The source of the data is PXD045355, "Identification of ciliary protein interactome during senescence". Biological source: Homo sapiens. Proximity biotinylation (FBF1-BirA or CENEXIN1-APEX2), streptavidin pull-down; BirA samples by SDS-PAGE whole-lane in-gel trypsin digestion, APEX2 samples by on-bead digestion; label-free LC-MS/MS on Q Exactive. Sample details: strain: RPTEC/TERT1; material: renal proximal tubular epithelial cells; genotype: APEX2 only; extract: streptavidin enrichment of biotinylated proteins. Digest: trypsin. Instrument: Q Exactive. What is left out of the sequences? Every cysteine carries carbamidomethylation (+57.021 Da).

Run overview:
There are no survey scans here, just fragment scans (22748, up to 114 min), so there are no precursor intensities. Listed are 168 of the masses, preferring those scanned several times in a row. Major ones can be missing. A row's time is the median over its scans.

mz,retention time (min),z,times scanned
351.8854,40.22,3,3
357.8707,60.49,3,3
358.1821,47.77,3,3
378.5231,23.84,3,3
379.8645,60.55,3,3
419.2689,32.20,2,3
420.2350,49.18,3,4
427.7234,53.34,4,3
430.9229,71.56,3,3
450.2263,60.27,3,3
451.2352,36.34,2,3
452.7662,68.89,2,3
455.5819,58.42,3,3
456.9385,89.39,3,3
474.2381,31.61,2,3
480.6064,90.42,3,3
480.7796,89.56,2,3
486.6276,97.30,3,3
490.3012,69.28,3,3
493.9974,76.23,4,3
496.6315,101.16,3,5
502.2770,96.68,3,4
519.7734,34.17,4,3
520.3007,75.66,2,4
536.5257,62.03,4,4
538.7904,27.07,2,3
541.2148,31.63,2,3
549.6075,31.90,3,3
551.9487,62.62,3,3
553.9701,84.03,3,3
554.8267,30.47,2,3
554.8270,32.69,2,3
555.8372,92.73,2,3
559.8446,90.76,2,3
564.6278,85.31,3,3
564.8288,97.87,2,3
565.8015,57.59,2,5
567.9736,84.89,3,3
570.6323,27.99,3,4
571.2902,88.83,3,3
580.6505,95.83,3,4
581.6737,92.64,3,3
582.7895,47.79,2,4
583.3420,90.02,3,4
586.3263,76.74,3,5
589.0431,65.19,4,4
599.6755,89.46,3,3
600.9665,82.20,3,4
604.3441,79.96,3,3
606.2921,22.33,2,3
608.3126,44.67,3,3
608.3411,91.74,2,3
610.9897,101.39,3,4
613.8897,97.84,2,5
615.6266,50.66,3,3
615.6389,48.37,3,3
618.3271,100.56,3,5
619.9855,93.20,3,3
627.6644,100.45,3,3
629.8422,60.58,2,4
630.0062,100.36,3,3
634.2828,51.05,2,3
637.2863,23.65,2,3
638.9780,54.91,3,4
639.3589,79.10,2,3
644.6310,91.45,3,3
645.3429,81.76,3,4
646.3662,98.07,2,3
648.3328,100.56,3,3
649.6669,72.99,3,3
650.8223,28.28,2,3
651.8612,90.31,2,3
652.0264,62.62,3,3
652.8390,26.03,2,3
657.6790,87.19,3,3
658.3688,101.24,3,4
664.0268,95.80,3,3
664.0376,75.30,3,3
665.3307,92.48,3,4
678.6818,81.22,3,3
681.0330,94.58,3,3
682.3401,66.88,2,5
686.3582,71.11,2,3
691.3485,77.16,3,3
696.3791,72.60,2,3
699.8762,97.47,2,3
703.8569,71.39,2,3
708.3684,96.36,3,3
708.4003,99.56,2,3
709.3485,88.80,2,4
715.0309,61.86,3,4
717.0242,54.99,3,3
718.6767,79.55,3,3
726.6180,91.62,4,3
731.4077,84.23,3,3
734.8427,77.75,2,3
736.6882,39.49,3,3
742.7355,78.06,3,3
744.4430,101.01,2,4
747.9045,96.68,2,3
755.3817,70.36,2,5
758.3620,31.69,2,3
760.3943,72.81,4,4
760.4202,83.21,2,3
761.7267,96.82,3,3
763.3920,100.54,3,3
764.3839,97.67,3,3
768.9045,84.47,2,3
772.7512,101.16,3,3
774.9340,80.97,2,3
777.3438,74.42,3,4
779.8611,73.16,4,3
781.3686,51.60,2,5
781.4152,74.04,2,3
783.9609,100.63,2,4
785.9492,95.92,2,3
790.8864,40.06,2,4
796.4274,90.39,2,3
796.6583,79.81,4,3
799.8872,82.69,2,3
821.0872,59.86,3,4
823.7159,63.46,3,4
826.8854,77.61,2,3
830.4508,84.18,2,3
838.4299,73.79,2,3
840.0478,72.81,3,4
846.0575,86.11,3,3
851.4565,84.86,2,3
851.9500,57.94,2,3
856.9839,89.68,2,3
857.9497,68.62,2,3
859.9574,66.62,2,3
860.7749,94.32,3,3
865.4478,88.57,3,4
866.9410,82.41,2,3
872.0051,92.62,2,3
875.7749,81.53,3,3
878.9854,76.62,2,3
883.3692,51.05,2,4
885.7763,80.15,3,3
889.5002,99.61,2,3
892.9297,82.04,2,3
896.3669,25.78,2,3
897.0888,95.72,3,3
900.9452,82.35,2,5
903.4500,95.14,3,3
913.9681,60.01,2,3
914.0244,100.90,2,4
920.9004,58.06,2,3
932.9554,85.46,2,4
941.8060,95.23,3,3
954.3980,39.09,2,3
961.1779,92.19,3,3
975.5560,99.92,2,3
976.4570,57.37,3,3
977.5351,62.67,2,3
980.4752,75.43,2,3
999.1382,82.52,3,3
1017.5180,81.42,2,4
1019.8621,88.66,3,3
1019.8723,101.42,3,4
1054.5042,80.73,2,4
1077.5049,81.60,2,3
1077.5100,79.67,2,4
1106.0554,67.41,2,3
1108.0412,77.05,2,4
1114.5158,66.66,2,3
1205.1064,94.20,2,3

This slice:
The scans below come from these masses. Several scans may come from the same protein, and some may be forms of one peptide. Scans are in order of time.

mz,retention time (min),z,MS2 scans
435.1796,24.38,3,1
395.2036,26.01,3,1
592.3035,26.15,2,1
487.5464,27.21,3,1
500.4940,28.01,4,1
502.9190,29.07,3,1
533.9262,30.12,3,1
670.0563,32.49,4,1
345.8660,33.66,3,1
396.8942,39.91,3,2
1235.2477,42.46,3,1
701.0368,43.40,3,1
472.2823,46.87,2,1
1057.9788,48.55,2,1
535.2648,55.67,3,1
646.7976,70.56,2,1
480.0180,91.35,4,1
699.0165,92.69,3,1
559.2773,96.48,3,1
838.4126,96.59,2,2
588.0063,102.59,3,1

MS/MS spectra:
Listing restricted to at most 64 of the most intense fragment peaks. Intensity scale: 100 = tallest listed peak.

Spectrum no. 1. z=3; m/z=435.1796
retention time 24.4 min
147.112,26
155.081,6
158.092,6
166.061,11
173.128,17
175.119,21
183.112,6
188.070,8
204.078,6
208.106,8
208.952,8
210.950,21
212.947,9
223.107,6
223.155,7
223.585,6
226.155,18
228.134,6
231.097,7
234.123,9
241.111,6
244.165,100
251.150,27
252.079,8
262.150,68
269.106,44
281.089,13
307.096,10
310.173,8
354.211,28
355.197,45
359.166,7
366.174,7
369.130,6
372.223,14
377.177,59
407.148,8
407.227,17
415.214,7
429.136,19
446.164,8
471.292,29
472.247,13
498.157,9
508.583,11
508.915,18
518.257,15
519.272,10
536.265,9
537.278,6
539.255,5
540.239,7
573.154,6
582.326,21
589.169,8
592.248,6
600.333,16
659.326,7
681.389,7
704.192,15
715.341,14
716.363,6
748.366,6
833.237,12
Peaks accounted for: 147.112 -> y1 | 244.165 -> y2 | 372.223 -> y3 | 471.292 -> y4 | 600.333 -> y5 | 269.106 -> b2 | 429.136 -> b3 | 589.169 -> b4 | 704.192 -> b5 | 833.237 -> b6 | 226.155 -> y2-H2O | 354.211 -> y3-H2O | 355.197 -> y3-NH3 | 582.326 -> y5-H2O | 241.111 -> a2 | 573.154 -> HCCD internal
Shortlist: {"MHCCDEVQPK": "99%"}

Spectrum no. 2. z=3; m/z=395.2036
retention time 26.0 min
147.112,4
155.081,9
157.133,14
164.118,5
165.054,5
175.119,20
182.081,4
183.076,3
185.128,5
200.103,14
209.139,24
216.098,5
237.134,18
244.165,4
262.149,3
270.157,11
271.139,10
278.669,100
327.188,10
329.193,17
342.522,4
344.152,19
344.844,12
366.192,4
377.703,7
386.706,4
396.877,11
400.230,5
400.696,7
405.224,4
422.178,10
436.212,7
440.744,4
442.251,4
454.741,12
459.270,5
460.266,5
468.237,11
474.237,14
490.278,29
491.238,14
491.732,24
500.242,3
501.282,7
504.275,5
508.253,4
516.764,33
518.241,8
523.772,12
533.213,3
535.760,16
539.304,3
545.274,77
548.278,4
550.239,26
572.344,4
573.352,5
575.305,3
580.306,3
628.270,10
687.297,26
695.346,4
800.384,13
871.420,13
Peaks accounted for: 175.119 -> y1 | 262.149 -> y2 | 422.178 -> y3 | 550.239 -> y4 | 687.297 -> y5 | 344.152 -> y5^2 | 800.384 -> y6 | 400.696 -> y6^2 | 871.420 -> y7 | 436.212 -> y7^2 | 500.242 -> y8^2 | 535.760 -> y9^2 | 185.128 -> b2 | 533.213 -> y4-NH3 | 491.238 -> y8-H2O^2 | 491.732 -> y8-NH3^2 | 157.133 -> a2 | 271.139 -> AQA internal
Shortlist: {"LAQALHQCSR": "99%"}

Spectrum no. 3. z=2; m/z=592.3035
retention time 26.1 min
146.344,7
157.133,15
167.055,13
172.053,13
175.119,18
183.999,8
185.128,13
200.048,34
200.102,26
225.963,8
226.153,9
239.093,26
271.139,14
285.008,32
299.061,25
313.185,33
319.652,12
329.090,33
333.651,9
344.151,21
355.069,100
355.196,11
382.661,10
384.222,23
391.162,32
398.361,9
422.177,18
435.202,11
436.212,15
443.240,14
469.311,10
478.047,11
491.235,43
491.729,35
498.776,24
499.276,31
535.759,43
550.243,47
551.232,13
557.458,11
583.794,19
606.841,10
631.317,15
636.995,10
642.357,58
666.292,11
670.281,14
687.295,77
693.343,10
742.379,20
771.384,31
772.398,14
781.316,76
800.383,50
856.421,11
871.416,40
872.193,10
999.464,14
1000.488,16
Same neutral mass as scan 2, at another charge and at about the same time. The peaks in common include that scan's y3, y4, y5, y5^2, y6, y7, y7^2 and y9^2.
Peaks accounted for: 175.119 -> y1 | 422.177 -> y3 | 550.243 -> y4 | 687.295 -> y5 | 344.151 -> y5^2 | 800.383 -> y6 | 871.416 -> y7 | 436.212 -> y7^2 | 999.464 -> y8 | 535.759 -> y9^2 | 185.128 -> b2 | 313.185 -> b3 | 384.222 -> b4 | 670.281 -> y5-NH3 | 491.235 -> y8-H2O^2 | 491.729 -> y8-NH3^2 | 157.133 -> a2 | 583.794 -> precursor-NH3^2 | 271.139 -> AQA internal
Shortlist: {"LAQALHQCSR": "99%"}

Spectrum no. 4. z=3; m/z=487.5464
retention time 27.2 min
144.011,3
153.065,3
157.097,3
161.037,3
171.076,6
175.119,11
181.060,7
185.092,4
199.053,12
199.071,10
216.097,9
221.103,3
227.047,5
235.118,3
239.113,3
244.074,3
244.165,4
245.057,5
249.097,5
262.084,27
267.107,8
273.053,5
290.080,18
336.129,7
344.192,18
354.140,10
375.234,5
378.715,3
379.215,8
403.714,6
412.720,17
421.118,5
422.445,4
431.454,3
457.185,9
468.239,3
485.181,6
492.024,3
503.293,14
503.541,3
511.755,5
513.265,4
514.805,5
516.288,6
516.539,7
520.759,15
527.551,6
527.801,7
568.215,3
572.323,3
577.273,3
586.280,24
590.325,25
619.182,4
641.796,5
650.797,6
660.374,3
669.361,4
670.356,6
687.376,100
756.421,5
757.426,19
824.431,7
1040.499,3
Peaks accounted for: 175.119 -> y1 | 375.234 -> y3 | 503.293 -> y4 | 590.325 -> y5 | 687.376 -> y6 | 344.192 -> y6^2 | 824.431 -> y7 | 412.720 -> y7^2 | 1040.499 -> y9 | 520.759 -> y9^2 | 586.280 -> y10^2 | 650.797 -> y11^2 | 290.080 -> b2 | 421.118 -> b3 | 669.361 -> y6-H2O | 670.356 -> y6-NH3 | 403.714 -> y7-H2O^2 | 468.239 -> y8-H2O^2 | 511.755 -> y9-H2O^2 | 577.273 -> y10-H2O^2 | 641.796 -> y11-H2O^2 | 619.182 -> b5-H2O | 262.084 -> a2 | 157.097 -> PS-CO internal | 185.092 -> PS internal | 216.097 -> SQ internal | 235.118 -> HP internal | 239.113 -> EH-CO internal | 249.097 -> EH-H2O internal | 267.107 -> EH internal | 336.129 -> SEH-H2O internal | 354.140 -> SEH internal | 485.181 -> MSEH internal | 513.265 -> PSQTV internal
Shortlist: {"CEMSEHPSQTVR": "99%"}

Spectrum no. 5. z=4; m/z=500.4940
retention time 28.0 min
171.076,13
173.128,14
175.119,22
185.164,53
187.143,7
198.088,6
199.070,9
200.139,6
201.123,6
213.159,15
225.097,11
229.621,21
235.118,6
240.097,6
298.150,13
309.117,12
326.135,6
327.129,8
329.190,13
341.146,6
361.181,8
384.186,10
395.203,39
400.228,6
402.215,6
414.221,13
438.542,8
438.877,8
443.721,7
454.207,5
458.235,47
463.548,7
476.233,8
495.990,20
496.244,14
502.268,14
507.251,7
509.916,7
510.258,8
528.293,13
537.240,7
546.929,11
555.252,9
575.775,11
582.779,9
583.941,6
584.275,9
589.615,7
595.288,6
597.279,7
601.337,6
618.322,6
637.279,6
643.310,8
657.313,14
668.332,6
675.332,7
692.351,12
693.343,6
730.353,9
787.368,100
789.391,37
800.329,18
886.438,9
Peaks accounted for: 175.119 -> y1 | 361.181 -> y3 | 458.235 -> y4 | 229.621 -> y4^2 | 595.288 -> y5 | 298.150 -> y5^2 | 692.351 -> y6 | 789.391 -> y7 | 395.203 -> y7^2 | 507.251 -> y9^2 | 575.775 -> y10^2 | 384.186 -> y10^3 | 657.313 -> y11^2 | 438.542 -> y11^3 | 476.233 -> y12^3 | 509.916 -> y13^3 | 546.929 -> b14^3 | 198.088 -> b2-H2O | 199.070 -> b2-NH3 | 327.129 -> b3-NH3 | 454.207 -> b4-H2O | 555.252 -> b5-H2O | 668.332 -> b6-H2O | 597.279 -> b10-NH3^2 | 495.990 -> precursor-H2O^4 | 496.244 -> precursor-NH3^4 | 225.097 -> HS internal | 235.118 -> HP internal | 438.877 -> y11^3+i
Shortlist: {"QSQQTLYHSHPPHPADR": "99%"}

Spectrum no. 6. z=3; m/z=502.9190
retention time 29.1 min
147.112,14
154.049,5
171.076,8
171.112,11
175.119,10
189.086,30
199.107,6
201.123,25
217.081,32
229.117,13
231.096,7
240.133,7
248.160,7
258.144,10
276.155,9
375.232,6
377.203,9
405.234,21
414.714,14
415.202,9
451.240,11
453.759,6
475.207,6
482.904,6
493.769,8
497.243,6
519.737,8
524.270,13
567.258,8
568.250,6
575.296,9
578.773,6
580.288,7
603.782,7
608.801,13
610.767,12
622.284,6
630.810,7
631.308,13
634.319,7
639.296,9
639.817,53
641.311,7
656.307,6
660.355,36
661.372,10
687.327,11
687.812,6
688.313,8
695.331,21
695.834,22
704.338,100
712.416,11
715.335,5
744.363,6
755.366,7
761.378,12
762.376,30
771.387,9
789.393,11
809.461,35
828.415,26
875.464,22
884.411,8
Peaks accounted for: 147.112 -> y1 | 276.155 -> y2 | 377.203 -> y3 | 524.270 -> y4 | 639.296 -> y5 | 497.243 -> y8^2 | 575.296 -> y9^2 | 639.817 -> y10^2 | 704.338 -> y11^2 | 229.117 -> b2 | 258.144 -> y2-H2O | 630.810 -> y10-H2O^2 | 631.308 -> y10-NH3^2 | 695.331 -> y11-H2O^2 | 201.123 -> a2 | 695.834 -> y11-H2O^2+i
Shortlist: {"VEERPEKDFTEK": "99%"}

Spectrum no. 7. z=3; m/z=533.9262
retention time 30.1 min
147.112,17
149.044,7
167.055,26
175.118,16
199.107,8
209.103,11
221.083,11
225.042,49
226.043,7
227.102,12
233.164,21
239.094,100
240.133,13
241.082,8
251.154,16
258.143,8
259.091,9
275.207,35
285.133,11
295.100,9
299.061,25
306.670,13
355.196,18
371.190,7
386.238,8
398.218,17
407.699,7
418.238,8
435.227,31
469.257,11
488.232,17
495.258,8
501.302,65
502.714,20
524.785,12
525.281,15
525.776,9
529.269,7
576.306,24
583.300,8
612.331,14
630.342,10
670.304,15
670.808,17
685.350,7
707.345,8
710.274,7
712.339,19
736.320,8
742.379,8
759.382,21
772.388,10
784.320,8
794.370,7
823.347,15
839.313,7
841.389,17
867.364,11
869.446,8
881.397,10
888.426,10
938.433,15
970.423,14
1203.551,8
Peaks accounted for: 147.112 -> y1 | 275.207 -> y2 | 501.302 -> y4 | 251.154 -> y4^2 | 630.342 -> y5 | 759.382 -> y6 | 888.426 -> y7 | 670.304 -> y11^2 | 398.218 -> b3 | 469.257 -> b4 | 583.300 -> b5 | 712.339 -> b6 | 841.389 -> b7 | 970.423 -> b8 | 386.238 -> y3-H2O | 612.331 -> y5-H2O | 306.670 -> y5-H2O^2 | 371.190 -> y6-H2O^2 | 233.164 -> a2 | 355.196 -> PEK internal | 670.808 -> y11^2+i
Shortlist: {"LFHANEEEEPEKK": "99%"}

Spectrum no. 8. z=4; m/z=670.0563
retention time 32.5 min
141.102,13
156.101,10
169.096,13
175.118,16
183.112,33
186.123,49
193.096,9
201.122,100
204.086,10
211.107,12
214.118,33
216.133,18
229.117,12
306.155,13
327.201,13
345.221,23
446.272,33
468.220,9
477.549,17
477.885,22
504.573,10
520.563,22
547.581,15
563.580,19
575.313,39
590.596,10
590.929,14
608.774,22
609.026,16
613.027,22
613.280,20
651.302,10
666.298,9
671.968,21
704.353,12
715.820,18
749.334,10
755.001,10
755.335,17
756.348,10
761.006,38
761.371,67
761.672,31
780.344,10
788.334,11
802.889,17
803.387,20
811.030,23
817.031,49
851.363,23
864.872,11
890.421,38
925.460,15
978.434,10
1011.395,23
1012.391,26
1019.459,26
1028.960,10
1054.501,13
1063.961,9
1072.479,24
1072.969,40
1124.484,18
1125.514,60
Peaks accounted for: 175.118 -> y1 | 345.221 -> y3 | 446.272 -> y4 | 575.313 -> y5 | 704.353 -> y6 | 761.371 -> y7 | 890.421 -> y8 | 1019.459 -> y9 | 978.434 -> y17^2 | 1028.960 -> y18^2 | 1072.479 -> y19^2 | 761.006 -> y20^3 | 817.031 -> y22^3 | 613.027 -> y22^4 | 229.117 -> b2 | 1063.961 -> y19-NH3^2 | 211.107 -> b2-H2O | 756.348 -> b14-H2O^2 | 201.122 -> a2 | 306.155 -> PAH internal | 613.280 -> y22^4+i
Shortlist: {"EVPAHSTEVGRDHNEEEGEETGLR": "99%"}

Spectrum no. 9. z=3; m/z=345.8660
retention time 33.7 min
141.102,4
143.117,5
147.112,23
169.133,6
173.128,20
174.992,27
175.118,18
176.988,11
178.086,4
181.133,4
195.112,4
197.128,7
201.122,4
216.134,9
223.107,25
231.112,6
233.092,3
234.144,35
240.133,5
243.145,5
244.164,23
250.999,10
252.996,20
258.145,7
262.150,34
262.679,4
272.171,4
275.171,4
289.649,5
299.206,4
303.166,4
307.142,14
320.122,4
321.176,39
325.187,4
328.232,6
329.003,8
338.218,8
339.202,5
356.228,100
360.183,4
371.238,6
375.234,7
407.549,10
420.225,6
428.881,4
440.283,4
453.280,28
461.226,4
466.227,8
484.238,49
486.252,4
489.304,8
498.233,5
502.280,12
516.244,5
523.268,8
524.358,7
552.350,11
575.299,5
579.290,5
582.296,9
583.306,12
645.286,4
Peaks accounted for: 147.112 -> y1 | 234.144 -> y2 | 321.176 -> y3 | 484.238 -> y4 | 583.306 -> y5 | 299.206 -> b3 | 356.228 -> b4 | 453.280 -> b5 | 552.350 -> b6 | 216.134 -> y2-H2O | 303.166 -> y3-H2O | 466.227 -> y4-H2O | 141.102 -> b3-H2O^2 | 338.218 -> b4-H2O | 339.202 -> b4-NH3 | 328.232 -> a4 | 169.133 -> PV-CO internal | 197.128 -> PV internal | 325.187 -> GIGP internal
Shortlist: {"KGIGPVYSSK": "99%"}

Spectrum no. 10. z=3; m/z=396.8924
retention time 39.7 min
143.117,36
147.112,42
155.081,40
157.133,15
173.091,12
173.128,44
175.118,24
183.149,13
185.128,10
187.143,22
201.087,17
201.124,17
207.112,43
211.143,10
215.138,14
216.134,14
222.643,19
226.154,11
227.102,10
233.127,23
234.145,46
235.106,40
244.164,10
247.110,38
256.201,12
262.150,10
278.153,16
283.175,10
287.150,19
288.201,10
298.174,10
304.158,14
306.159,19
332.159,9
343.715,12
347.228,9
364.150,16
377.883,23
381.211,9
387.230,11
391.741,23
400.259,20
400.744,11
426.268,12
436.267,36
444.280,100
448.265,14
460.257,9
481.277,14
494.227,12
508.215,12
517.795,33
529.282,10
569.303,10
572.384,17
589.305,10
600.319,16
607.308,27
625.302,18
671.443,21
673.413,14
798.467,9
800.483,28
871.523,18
Peaks accounted for: 147.112 -> y1 | 234.145 -> y2 | 347.228 -> y3 | 444.280 -> y4 | 222.643 -> y4^2 | 671.443 -> y6 | 800.483 -> y7 | 400.744 -> y7^2 | 871.523 -> y8 | 436.267 -> y8^2 | 517.795 -> y9^2 | 377.883 -> y10^3 | 155.081 -> b2 | 216.134 -> y2-H2O | 426.268 -> y4-H2O | 391.741 -> y7-H2O^2 | 298.174 -> PLS internal | 332.159 -> PYA internal | 364.150 -> YAE internal
Shortlist: {"GPYAEVKPLSK": "99%"}

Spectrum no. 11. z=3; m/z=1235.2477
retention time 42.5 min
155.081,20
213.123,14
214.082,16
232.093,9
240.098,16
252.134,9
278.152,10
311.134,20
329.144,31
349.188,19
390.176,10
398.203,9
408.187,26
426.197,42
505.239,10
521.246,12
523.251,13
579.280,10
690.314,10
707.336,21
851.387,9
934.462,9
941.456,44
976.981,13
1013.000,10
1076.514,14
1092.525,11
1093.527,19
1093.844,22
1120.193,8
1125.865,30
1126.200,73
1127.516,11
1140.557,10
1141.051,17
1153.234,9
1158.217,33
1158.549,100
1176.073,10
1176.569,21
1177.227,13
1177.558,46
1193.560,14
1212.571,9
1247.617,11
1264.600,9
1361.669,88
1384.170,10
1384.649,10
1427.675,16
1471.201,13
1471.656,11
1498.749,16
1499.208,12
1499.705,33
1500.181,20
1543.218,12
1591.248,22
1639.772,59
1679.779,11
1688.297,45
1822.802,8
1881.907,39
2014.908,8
Peaks accounted for: 278.152 -> y2 | 349.188 -> y3 | 579.280 -> y5 | 934.462 -> y9 | 1092.525 -> y11 | 1193.560 -> y12 | 1264.600 -> y13 | 1361.669 -> y14 | 1498.749 -> y15 | 1881.907 -> y19 | 941.456 -> y19^2 | 976.981 -> y20^2 | 1076.514 -> y23^2 | 1140.557 -> y25^2 | 1176.073 -> y26^2 | 1591.248 -> y36^2 | 1639.772 -> y37^2 | 1688.297 -> y38^2 | 1158.217 -> y39^3 | 1177.227 -> y40^3 | 232.093 -> b3 | 329.144 -> b4 | 426.197 -> b5 | 523.251 -> b6 | 707.336 -> b8 | 851.387 -> b10 | 1822.802 -> b23 | 1499.208 -> b36^2 | 690.314 -> y6-NH3 | 1176.569 -> y12-NH3 | 1679.779 -> y38-NH3^2 | 214.082 -> b3-H2O | 311.134 -> b4-H2O | 408.187 -> b5-H2O | 505.239 -> b6-H2O | 398.203 -> a5 | 155.081 -> GP internal | 252.134 -> GPP internal | 521.246 -> PASQH internal | 1141.051 -> y25^2+i | 1158.549 -> y39^3+i | 1177.558 -> y40^3+i | 1499.705 -> b36^2+i
Shortlist: {"SSGPPPPSGSSGSEAAAGAGAAAPASQHPATGTGAVQTEAMK": "90%"}

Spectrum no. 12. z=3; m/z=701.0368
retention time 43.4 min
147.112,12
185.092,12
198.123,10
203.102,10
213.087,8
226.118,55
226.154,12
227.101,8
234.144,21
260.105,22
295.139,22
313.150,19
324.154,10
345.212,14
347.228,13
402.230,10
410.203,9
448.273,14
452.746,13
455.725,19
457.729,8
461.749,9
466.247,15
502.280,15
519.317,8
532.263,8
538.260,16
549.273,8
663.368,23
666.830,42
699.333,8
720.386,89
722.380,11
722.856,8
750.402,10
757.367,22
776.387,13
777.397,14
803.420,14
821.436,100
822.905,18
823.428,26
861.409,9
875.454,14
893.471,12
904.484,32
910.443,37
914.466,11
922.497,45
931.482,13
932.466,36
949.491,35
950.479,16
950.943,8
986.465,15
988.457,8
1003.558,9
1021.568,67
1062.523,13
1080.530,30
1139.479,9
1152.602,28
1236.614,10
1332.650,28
Peaks accounted for: 147.112 -> y1 | 234.144 -> y2 | 347.228 -> y3 | 448.273 -> y4 | 519.317 -> y5 | 663.368 -> y7 | 720.386 -> y8 | 949.491 -> y10 | 1080.530 -> y11 | 226.154 -> b2 | 750.402 -> b8 | 922.497 -> b10 | 461.749 -> b10^2 | 1021.568 -> b11 | 1152.602 -> b12 | 502.280 -> y5-NH3 | 803.420 -> y9-H2O | 931.482 -> y10-H2O | 932.466 -> y10-NH3 | 466.247 -> y10-H2O^2 | 1062.523 -> y11-H2O | 532.263 -> y11-NH3^2 | 904.484 -> b10-H2O | 452.746 -> b10-H2O^2 | 1003.558 -> b11-H2O | 260.105 -> MQ internal
Shortlist: {"KPPPATGTATVMQTGGSATLSK": "99%"}

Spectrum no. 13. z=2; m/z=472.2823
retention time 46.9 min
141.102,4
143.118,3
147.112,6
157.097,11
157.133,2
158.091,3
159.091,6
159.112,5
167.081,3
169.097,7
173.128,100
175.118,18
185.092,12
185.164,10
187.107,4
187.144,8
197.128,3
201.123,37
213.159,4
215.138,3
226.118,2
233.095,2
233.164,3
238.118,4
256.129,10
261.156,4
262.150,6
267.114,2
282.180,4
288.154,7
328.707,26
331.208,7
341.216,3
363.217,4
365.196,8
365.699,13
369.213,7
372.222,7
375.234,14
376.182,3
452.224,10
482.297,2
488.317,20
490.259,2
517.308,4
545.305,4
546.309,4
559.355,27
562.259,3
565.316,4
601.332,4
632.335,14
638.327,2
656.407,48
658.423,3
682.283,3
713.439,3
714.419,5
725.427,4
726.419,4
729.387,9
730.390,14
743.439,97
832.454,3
Peaks accounted for: 175.118 -> y1 | 262.150 -> y2 | 375.234 -> y3 | 488.317 -> y4 | 559.355 -> y5 | 656.407 -> y6 | 328.707 -> y6^2 | 743.439 -> y7 | 372.222 -> y7^2 | 201.123 -> b2 | 288.154 -> b3 | 158.091 -> y1-NH3 | 725.427 -> y7-H2O | 363.217 -> y7-H2O^2 | 173.128 -> a2 | 141.102 -> PA-CO internal | 157.097 -> SP-CO internal | 159.112 -> VS-CO internal | 167.081 -> SP-H2O internal | 169.097 -> PA internal | 185.092 -> SP internal | 187.107 -> VS internal | 238.118 -> SPA-H2O internal | 256.129 -> SPA internal | 282.180 -> PAL internal | 369.213 -> SPAL internal | 482.297 -> PALIS internal
Shortlist: {"TVSPALISR": "99%"}

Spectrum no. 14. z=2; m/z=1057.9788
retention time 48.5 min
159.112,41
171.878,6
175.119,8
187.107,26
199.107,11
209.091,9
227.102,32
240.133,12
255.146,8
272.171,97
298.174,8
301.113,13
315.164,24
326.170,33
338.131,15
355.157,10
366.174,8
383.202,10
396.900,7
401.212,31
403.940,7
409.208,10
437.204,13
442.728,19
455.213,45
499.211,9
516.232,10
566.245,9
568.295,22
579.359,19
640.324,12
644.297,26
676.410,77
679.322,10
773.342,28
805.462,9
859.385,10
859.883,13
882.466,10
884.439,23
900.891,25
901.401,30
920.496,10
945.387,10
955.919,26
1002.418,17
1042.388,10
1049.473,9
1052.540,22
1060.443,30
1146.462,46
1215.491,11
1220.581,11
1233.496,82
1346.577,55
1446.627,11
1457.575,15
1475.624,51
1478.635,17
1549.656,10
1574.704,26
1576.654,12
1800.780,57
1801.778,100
Peaks accounted for: 175.119 -> y1 | 272.171 -> y2 | 401.212 -> y3 | 516.232 -> y4 | 644.297 -> y6 | 773.342 -> y7 | 945.387 -> y9 | 1002.418 -> y10 | 1146.462 -> y12 | 1233.496 -> y13 | 1346.577 -> y14 | 1475.624 -> y15 | 1574.704 -> y16 | 1800.780 -> y18 | 900.891 -> y18^2 | 187.107 -> b2 | 315.164 -> b3 | 640.324 -> b6 | 882.466 -> b8 | 255.146 -> y2-NH3 | 383.202 -> y3-H2O | 499.211 -> y4-NH3 | 1042.388 -> y11-NH3 | 1215.491 -> y13-H2O | 955.919 -> y19-H2O^2 | 159.112 -> a2 | 1049.473 -> precursor-NH3^2 | 199.107 -> PE-CO internal | 209.091 -> PE-H2O internal | 227.102 -> PE internal | 326.170 -> PEV internal | 355.157 -> QPE internal | 455.213 -> PEVE internal | 568.295 -> PEVEL internal | 1801.778 -> y18+i
Shortlist: {"SVQPEVELSSGGGDEGADEPR": "99%"}

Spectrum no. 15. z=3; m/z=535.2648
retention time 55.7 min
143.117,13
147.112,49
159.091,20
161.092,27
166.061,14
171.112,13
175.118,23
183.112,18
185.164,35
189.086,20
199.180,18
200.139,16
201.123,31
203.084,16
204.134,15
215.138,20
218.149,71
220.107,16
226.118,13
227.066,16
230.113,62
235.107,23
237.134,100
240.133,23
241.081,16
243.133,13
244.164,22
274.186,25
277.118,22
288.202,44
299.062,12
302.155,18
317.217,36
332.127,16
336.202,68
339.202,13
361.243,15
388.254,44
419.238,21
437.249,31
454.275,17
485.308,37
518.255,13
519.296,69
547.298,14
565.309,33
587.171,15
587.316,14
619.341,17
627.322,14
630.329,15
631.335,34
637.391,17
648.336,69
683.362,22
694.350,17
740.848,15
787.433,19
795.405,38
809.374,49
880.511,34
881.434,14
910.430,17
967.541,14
Peaks accounted for: 147.112 -> y1 | 218.149 -> y2 | 317.217 -> y3 | 388.254 -> y4 | 519.296 -> y5 | 648.336 -> y6 | 795.405 -> y7 | 910.430 -> y8 | 237.134 -> b2 | 336.202 -> b3 | 437.249 -> b4 | 565.309 -> b5 | 694.350 -> b6 | 809.374 -> b7 | 200.139 -> y2-H2O | 201.123 -> y2-NH3 | 630.329 -> y6-H2O | 419.238 -> b4-H2O | 547.298 -> b5-H2O | 143.117 -> AV-CO internal | 171.112 -> AV internal | 203.084 -> MA internal | 230.113 -> TQ internal | 277.118 -> FE internal | 302.155 -> MAV internal | 332.127 -> EMA internal
Shortlist: {"VHVTQEDFEMAVAK": "99%"}

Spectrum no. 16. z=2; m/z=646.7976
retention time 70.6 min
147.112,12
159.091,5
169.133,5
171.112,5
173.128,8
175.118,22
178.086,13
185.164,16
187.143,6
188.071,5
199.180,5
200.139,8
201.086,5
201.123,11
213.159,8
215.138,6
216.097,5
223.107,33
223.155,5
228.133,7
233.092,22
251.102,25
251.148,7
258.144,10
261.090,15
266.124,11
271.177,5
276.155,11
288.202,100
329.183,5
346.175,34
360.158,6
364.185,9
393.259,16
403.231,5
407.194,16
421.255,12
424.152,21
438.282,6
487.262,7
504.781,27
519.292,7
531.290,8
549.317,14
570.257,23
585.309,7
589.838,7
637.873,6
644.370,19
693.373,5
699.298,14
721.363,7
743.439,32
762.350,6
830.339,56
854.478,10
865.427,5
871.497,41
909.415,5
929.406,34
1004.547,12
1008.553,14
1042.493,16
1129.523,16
Peaks accounted for: 147.112 -> y1 | 276.155 -> y2 | 407.194 -> y3 | 570.257 -> y4 | 699.298 -> y5 | 830.339 -> y6 | 929.406 -> y7 | 1042.493 -> y8 | 1129.523 -> y9 | 251.102 -> b2 | 364.185 -> b3 | 258.144 -> y2-H2O | 233.092 -> b2-H2O | 346.175 -> b3-H2O | 223.107 -> a2 | 360.158 -> VME internal | 424.152 -> MEY internal
Shortlist: {"YSLVMEYMEK": "99%"}
Apparently also in the isolation window: LGLHQVLQDLR (2+), giving 171.112 -> b2 | 175.118 -> y1 | 288.202 -> y2 | 403.231 -> y3 | 421.255 -> b4 | 531.290 -> y4 | 549.317 -> b5 | 644.370 -> y5 | 743.439 -> y6 | 871.497 -> y7 | 1004.547 -> b9 | 1008.553 -> y8

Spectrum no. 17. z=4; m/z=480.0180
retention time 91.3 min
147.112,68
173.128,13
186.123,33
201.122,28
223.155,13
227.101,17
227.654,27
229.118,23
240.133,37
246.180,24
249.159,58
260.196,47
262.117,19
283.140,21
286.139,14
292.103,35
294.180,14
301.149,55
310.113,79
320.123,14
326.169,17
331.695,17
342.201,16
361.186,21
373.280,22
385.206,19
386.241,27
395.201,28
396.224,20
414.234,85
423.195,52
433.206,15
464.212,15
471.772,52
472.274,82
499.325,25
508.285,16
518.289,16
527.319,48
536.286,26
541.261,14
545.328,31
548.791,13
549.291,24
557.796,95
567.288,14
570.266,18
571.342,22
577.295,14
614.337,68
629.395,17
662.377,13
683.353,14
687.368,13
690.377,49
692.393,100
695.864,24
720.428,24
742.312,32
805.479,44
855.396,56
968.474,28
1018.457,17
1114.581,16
Peaks accounted for: 147.112 -> y1 | 260.196 -> y2 | 373.280 -> y3 | 545.328 -> y5 | 692.393 -> y6 | 805.479 -> y7 | 471.772 -> y8^2 | 1114.581 -> y10 | 557.796 -> y10^2 | 614.337 -> y11^2 | 695.864 -> y12^2 | 186.123 -> b2 | 301.149 -> b3 | 414.234 -> b4 | 527.319 -> b5 | 690.377 -> b6 | 548.791 -> y10-H2O^2 | 283.140 -> b3-H2O | 396.224 -> b4-H2O | 386.241 -> a4 | 499.325 -> a5 | 201.122 -> DI-CO internal | 229.118 -> DI internal | 286.139 -> IGD internal | 310.113 -> GDH internal | 320.123 -> FGD internal | 342.201 -> DIL internal | 423.195 -> IGDH internal | 433.206 -> IFGD internal
Shortlist: {"GKDILYIGDHIFGDILK": "99%"}

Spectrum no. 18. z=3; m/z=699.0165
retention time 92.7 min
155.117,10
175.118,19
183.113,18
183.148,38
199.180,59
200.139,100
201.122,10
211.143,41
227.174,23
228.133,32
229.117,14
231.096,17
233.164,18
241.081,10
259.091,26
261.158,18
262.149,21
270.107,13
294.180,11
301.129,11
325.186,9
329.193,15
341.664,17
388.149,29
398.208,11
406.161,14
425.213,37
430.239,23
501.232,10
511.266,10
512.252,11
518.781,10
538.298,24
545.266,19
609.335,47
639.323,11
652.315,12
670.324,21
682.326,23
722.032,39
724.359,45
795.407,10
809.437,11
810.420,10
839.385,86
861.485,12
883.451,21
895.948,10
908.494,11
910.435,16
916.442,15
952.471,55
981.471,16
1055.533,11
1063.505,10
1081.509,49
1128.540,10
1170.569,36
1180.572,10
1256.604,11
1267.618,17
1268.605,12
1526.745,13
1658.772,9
Peaks accounted for: 175.118 -> y1 | 262.149 -> y2 | 425.213 -> y3 | 538.298 -> y4 | 609.335 -> y5 | 724.359 -> y6 | 839.385 -> y7 | 952.471 -> y8 | 1081.509 -> y9 | 1180.572 -> y10 | 1267.618 -> y11 | 228.133 -> b2 | 325.186 -> b3 | 1063.505 -> y9-H2O | 810.420 -> b8-H2O | 200.139 -> a2 | 183.148 -> LP-CO internal | 201.122 -> VE-CO internal | 211.143 -> LP internal | 229.117 -> VE internal
Shortlist: {"NLPIMSTASVEIDDALYSR": "99%"}
Apparently also in the isolation window: EEFLIPIYHQVAVQFADLHDTPGR (4+), giving 259.091 -> b2 | 329.193 -> y3 | 406.161 -> b3 | 430.239 -> y4 | 545.266 -> y5 | 682.326 -> y6 | 795.407 -> y7 | 910.435 -> y8 | 981.471 -> y9 | 1128.540 -> y10 | 1256.604 -> y11

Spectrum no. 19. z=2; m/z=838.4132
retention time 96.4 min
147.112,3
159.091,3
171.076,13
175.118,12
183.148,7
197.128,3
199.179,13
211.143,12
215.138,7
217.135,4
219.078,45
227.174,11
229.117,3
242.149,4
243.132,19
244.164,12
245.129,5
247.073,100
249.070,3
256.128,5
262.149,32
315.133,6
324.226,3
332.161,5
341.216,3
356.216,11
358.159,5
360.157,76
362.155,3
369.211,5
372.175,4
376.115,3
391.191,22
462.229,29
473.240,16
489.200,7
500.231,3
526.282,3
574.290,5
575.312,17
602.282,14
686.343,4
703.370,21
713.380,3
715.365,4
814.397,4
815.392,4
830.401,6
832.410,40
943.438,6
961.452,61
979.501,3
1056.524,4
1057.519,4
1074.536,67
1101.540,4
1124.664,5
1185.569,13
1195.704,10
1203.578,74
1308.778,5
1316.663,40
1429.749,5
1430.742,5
Peaks accounted for: 175.118 -> y1 | 262.149 -> y2 | 391.191 -> y3 | 462.229 -> y4 | 575.312 -> y5 | 703.370 -> y6 | 832.410 -> y7 | 961.452 -> y8 | 1074.536 -> y9 | 1203.578 -> y10 | 1316.663 -> y11 | 1429.749 -> y12 | 247.073 -> b2 | 360.157 -> b3 | 473.240 -> b4 | 602.282 -> b5 | 715.365 -> b6 | 686.343 -> y6-NH3 | 814.397 -> y7-H2O | 815.392 -> y7-NH3 | 943.438 -> y8-H2O | 1056.524 -> y9-H2O | 1057.519 -> y9-NH3 | 1185.569 -> y10-H2O | 219.078 -> a2 | 332.161 -> a3 | 574.290 -> a5 | 199.179 -> LL-CO internal | 215.138 -> LE-CO internal | 217.135 -> ML-CO internal | 227.174 -> LL internal | 242.149 -> QL internal | 243.132 -> LE internal | 245.129 -> ML internal | 356.216 -> LLE internal | 372.175 -> ELE internal | 500.231 -> LEEQ internal | 1430.742 -> y12+i
Shortlist: {"DMLLELEEQLAESR": "99%"}

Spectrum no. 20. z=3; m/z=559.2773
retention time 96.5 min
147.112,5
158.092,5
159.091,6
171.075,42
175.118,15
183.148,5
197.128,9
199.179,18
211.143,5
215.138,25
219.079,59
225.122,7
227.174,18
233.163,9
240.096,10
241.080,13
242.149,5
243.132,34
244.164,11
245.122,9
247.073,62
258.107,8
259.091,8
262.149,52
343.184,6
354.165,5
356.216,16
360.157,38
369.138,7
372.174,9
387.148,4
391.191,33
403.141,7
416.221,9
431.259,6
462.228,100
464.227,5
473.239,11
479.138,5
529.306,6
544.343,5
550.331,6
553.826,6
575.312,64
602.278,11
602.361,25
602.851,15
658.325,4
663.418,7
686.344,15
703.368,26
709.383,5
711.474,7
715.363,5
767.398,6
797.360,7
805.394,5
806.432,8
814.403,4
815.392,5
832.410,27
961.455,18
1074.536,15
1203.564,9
The same neutral mass as scan 19, at another charge and at about the same time. The peaks in common include scan 19's y2, y3, y4, y5, y6, y7, y8 and y9.
Peaks accounted for: 175.118 -> y1 | 262.149 -> y2 | 391.191 -> y3 | 462.228 -> y4 | 575.312 -> y5 | 703.368 -> y6 | 832.410 -> y7 | 961.455 -> y8 | 1074.536 -> y9 | 247.073 -> b2 | 360.157 -> b3 | 473.239 -> b4 | 602.278 -> b5 | 715.363 -> b6 | 158.092 -> y1-NH3 | 245.122 -> y2-NH3 | 686.344 -> y6-NH3 | 343.184 -> y6-H2O^2 | 814.403 -> y7-H2O | 815.392 -> y7-NH3 | 219.079 -> a2 | 199.179 -> LL-CO internal | 215.138 -> LE-CO internal | 225.122 -> LE-H2O internal | 227.174 -> LL internal | 240.096 -> EQ-H2O internal | 241.080 -> EE-H2O internal | 242.149 -> QL internal | 243.132 -> LE internal | 258.107 -> EQ internal | 259.091 -> EE internal | 354.165 -> ELE-H2O internal | 356.216 -> LLE internal | 369.138 -> EEQ-H2O internal | 372.174 -> ELE internal | 387.148 -> EEQ internal
Shortlist: {"DMLLELEEQLAESR": "99%"}

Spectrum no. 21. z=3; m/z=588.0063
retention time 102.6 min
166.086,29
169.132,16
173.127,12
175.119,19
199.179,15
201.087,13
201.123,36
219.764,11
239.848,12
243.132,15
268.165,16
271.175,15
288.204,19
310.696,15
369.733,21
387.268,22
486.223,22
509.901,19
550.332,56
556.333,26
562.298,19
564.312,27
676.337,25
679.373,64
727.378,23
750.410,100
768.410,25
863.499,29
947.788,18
Peaks accounted for: 175.119 -> y1 | 288.204 -> y2 | 387.268 -> y3 | 550.332 -> y4 | 679.373 -> y5 | 750.410 -> y6 | 863.499 -> y7 | 201.123 -> b2 | 556.333 -> b5 | 271.175 -> y2-NH3 | 768.410 -> b7-H2O | 173.127 -> a2 | 201.087 -> AE internal | 243.132 -> IE internal
Shortlist: {"VTLIETELLAEYVIR": "99%"}

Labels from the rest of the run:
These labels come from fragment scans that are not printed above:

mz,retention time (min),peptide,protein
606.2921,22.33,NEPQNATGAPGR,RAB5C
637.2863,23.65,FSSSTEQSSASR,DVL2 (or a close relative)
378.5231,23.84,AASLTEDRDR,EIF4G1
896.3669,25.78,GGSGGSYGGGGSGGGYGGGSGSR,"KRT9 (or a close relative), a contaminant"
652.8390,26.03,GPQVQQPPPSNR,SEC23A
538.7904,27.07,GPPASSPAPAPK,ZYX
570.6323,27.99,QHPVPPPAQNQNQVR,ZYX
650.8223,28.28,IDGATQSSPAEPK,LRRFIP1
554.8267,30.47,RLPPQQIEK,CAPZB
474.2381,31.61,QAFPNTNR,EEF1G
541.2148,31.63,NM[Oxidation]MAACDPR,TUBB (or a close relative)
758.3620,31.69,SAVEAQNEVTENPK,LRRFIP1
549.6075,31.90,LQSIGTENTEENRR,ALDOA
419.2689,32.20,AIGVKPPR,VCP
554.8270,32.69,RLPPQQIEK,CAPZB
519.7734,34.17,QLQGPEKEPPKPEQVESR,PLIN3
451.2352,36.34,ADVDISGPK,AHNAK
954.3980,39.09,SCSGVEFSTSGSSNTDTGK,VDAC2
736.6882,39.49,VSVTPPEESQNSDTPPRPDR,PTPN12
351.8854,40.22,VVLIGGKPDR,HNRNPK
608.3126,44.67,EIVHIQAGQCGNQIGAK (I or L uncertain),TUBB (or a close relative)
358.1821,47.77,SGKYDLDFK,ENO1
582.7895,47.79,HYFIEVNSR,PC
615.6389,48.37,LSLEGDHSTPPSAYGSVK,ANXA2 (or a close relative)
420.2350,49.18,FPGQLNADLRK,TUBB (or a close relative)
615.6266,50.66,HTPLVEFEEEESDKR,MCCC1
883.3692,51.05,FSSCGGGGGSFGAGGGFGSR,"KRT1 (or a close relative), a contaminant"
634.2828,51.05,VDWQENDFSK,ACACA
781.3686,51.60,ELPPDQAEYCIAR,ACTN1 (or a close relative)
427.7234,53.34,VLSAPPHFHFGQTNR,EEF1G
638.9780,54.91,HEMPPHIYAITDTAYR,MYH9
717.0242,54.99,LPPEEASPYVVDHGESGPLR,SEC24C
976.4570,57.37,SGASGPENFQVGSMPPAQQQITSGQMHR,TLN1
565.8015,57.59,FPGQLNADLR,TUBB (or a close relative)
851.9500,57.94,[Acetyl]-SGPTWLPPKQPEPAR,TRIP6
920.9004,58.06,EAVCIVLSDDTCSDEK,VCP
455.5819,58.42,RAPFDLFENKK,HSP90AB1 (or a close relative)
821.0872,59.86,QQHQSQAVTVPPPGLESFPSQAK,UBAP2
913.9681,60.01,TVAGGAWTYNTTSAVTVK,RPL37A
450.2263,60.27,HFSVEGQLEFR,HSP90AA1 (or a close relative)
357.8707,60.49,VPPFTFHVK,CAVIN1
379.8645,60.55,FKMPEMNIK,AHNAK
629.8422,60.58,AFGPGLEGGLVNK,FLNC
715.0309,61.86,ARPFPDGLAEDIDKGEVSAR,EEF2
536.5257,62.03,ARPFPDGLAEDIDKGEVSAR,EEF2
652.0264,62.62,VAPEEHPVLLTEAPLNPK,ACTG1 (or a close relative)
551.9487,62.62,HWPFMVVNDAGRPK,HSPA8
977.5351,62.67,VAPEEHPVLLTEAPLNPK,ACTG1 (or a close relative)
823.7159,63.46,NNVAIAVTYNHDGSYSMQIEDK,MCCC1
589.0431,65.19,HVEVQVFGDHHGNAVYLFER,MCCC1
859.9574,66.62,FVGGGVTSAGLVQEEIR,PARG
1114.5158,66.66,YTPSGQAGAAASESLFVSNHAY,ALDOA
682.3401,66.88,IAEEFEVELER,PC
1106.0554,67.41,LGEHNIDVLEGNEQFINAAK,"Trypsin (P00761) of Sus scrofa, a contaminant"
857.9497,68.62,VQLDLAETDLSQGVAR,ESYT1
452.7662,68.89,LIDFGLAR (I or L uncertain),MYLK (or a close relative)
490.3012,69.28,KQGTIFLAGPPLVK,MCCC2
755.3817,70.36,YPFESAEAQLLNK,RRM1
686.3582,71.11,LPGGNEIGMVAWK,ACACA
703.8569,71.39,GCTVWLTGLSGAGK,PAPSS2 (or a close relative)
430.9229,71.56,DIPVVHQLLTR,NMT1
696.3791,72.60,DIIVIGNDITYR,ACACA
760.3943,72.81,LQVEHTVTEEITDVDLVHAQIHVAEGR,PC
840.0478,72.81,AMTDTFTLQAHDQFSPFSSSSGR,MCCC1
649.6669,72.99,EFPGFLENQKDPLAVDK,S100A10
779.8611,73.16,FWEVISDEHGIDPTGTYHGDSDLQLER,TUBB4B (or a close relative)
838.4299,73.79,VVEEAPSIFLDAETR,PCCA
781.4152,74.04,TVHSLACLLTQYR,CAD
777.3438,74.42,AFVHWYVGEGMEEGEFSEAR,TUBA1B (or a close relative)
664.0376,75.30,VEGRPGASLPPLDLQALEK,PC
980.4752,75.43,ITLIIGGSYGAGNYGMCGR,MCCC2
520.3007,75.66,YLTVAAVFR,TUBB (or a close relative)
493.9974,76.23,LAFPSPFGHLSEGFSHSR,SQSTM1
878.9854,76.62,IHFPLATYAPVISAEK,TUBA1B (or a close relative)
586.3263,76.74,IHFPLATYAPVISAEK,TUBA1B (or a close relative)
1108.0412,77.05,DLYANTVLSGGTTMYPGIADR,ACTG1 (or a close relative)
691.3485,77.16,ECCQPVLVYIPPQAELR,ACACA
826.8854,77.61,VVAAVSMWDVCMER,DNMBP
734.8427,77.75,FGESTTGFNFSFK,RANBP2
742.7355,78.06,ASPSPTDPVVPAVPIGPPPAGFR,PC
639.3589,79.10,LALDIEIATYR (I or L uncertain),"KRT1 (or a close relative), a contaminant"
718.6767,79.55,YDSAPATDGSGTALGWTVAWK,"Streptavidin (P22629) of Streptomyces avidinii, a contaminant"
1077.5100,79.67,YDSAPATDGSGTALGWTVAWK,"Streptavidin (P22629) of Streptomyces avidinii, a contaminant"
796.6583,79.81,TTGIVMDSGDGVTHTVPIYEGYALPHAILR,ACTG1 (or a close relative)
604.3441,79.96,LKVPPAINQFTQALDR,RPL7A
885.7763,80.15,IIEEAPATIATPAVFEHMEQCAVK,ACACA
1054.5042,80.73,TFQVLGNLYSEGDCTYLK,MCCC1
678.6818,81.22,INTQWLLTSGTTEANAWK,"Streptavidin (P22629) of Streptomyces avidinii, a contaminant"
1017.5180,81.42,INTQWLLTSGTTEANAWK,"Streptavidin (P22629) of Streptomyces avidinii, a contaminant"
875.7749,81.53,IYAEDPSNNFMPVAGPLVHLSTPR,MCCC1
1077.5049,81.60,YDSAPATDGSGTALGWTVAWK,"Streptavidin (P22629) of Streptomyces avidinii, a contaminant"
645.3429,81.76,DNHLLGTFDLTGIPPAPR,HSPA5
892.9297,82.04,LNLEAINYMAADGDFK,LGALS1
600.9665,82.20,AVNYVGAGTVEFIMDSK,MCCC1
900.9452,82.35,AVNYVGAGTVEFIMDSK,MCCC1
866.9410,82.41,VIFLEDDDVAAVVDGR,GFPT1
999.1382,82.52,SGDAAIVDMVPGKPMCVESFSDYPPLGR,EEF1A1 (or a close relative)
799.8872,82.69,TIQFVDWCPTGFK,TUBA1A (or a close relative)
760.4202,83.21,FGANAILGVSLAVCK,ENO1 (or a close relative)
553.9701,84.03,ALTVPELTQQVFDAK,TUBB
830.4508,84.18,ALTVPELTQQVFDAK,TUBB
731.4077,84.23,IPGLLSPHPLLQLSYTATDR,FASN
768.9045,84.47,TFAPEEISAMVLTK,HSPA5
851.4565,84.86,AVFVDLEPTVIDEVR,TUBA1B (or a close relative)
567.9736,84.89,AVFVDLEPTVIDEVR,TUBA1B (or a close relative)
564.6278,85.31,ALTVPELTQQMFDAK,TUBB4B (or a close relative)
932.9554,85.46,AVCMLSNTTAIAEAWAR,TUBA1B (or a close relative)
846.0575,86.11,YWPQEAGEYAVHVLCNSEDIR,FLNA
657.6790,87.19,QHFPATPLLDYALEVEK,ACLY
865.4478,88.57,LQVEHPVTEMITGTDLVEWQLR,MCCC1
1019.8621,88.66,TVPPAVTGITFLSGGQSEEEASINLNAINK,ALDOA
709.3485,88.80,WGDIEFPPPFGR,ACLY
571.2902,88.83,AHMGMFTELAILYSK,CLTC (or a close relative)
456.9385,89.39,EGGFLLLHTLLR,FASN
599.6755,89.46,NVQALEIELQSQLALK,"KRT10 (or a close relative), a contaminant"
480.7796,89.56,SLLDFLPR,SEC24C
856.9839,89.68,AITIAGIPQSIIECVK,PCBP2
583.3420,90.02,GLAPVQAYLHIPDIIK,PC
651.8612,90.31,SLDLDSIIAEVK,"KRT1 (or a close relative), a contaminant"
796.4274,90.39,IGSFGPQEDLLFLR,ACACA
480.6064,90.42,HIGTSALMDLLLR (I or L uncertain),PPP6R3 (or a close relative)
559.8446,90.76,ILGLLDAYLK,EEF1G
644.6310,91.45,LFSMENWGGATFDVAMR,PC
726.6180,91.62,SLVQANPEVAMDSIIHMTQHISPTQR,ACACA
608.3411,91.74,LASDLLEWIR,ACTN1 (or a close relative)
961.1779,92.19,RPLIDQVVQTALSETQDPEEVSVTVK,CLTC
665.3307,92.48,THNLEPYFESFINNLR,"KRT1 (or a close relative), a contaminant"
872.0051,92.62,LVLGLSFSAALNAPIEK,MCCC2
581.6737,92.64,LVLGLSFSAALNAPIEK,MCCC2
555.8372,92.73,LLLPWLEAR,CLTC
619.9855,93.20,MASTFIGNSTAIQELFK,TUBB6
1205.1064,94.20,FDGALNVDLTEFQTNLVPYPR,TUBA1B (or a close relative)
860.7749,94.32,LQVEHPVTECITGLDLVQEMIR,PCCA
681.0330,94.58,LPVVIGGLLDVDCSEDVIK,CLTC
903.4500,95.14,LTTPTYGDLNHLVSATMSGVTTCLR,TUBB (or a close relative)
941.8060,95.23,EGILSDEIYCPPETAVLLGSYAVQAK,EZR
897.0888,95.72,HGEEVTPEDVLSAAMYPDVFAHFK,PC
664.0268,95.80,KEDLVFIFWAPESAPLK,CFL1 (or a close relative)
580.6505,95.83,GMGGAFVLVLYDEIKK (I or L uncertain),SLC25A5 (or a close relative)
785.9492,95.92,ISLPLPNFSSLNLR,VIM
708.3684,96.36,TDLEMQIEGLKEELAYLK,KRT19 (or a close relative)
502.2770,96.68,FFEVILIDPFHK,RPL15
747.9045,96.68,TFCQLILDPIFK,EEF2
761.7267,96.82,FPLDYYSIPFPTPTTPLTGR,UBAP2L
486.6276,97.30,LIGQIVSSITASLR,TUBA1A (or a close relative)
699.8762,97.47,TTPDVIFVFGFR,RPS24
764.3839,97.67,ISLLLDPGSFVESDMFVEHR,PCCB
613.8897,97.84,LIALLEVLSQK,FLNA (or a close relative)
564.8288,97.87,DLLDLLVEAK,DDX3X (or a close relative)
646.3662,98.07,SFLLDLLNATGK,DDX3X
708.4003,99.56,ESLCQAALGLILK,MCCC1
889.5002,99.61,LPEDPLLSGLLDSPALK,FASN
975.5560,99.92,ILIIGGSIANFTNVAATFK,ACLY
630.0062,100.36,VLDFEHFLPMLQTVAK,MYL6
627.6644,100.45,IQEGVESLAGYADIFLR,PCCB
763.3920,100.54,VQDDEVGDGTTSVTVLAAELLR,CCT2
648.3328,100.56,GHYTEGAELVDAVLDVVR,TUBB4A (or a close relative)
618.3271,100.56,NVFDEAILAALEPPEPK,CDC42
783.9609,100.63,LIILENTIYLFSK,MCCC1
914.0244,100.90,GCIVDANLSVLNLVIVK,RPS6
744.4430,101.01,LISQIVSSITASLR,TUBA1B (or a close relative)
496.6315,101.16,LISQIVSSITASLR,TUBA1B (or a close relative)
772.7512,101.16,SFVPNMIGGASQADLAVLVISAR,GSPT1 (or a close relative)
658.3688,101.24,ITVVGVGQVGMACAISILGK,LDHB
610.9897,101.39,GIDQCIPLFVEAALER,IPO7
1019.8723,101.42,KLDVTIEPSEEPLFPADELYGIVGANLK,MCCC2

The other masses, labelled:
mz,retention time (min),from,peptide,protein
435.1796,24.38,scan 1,MHCCDEVQPK,MCM6
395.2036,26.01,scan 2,LAQALHQCSR,RIPK1
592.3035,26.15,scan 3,LAQALHQCSR,RIPK1
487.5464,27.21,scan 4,CEMSEHPSQTVR,LRRFIP1
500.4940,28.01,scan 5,QSQQTLYHSHPPHPADR,KAZN
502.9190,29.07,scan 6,VEERPEKDFTEK,LRRFIP1
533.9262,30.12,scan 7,LFHANEEEEPEKK,NAV1
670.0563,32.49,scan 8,EVPAHSTEVGRDHNEEEGEETGLR,LRRFIP1
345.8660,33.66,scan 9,KGIGPVYSSK,ADSS2
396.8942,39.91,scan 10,GPYAEVKPLSK,NAV1
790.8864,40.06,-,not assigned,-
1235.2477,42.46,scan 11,SSGPPPPSGSSGSEAAAGAGAAAPASQHPATGTGAVQTEAMK,-
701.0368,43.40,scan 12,KPPPATGTATVMQTGGSATLSK,NAV1
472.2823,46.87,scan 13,TVSPALISR,CAND1
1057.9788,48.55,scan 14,SVQPEVELSSGGGDEGADEPR,NAV1
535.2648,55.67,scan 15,VHVTQEDFEMAVAK,PSMC5
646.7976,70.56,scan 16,YSLVMEYMEK,RIPK1
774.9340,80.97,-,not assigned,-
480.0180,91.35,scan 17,GKDILYIGDHIFGDILK,NT5C2
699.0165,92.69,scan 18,NLPIMSTASVEIDDALYSR,UBA6
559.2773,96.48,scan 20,DMLLELEEQLAESR,LRRFIP1
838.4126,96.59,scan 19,DMLLELEEQLAESR,LRRFIP1
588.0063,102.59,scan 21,VTLIETELLAEYVIR,PTPRM

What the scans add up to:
- Scans 2, 3 and 16: 2 peptides of Receptor-interacting serine/threonine-protein kinase 1 (RIPK1, Q13546). These scans cover residues 88-97 and 649-658 of its 671 residues.
- Scans 4, 6, 8, 19 and 20: 4 peptides of Leucine-rich repeat flightless-interacting protein 1 (LRRFIP1, Q32MZ4). These scans cover residues 84-95, 197-210, 486-509 and 750-761 of its 808 residues.
- Scans 7, 10, 12 and 14: 4 peptides of Neuron navigator 1 (NAV1, Q8NEY1). These scans cover residues 8-28, 177-187, 609-630 and 1293-1305 of its 1877 residues.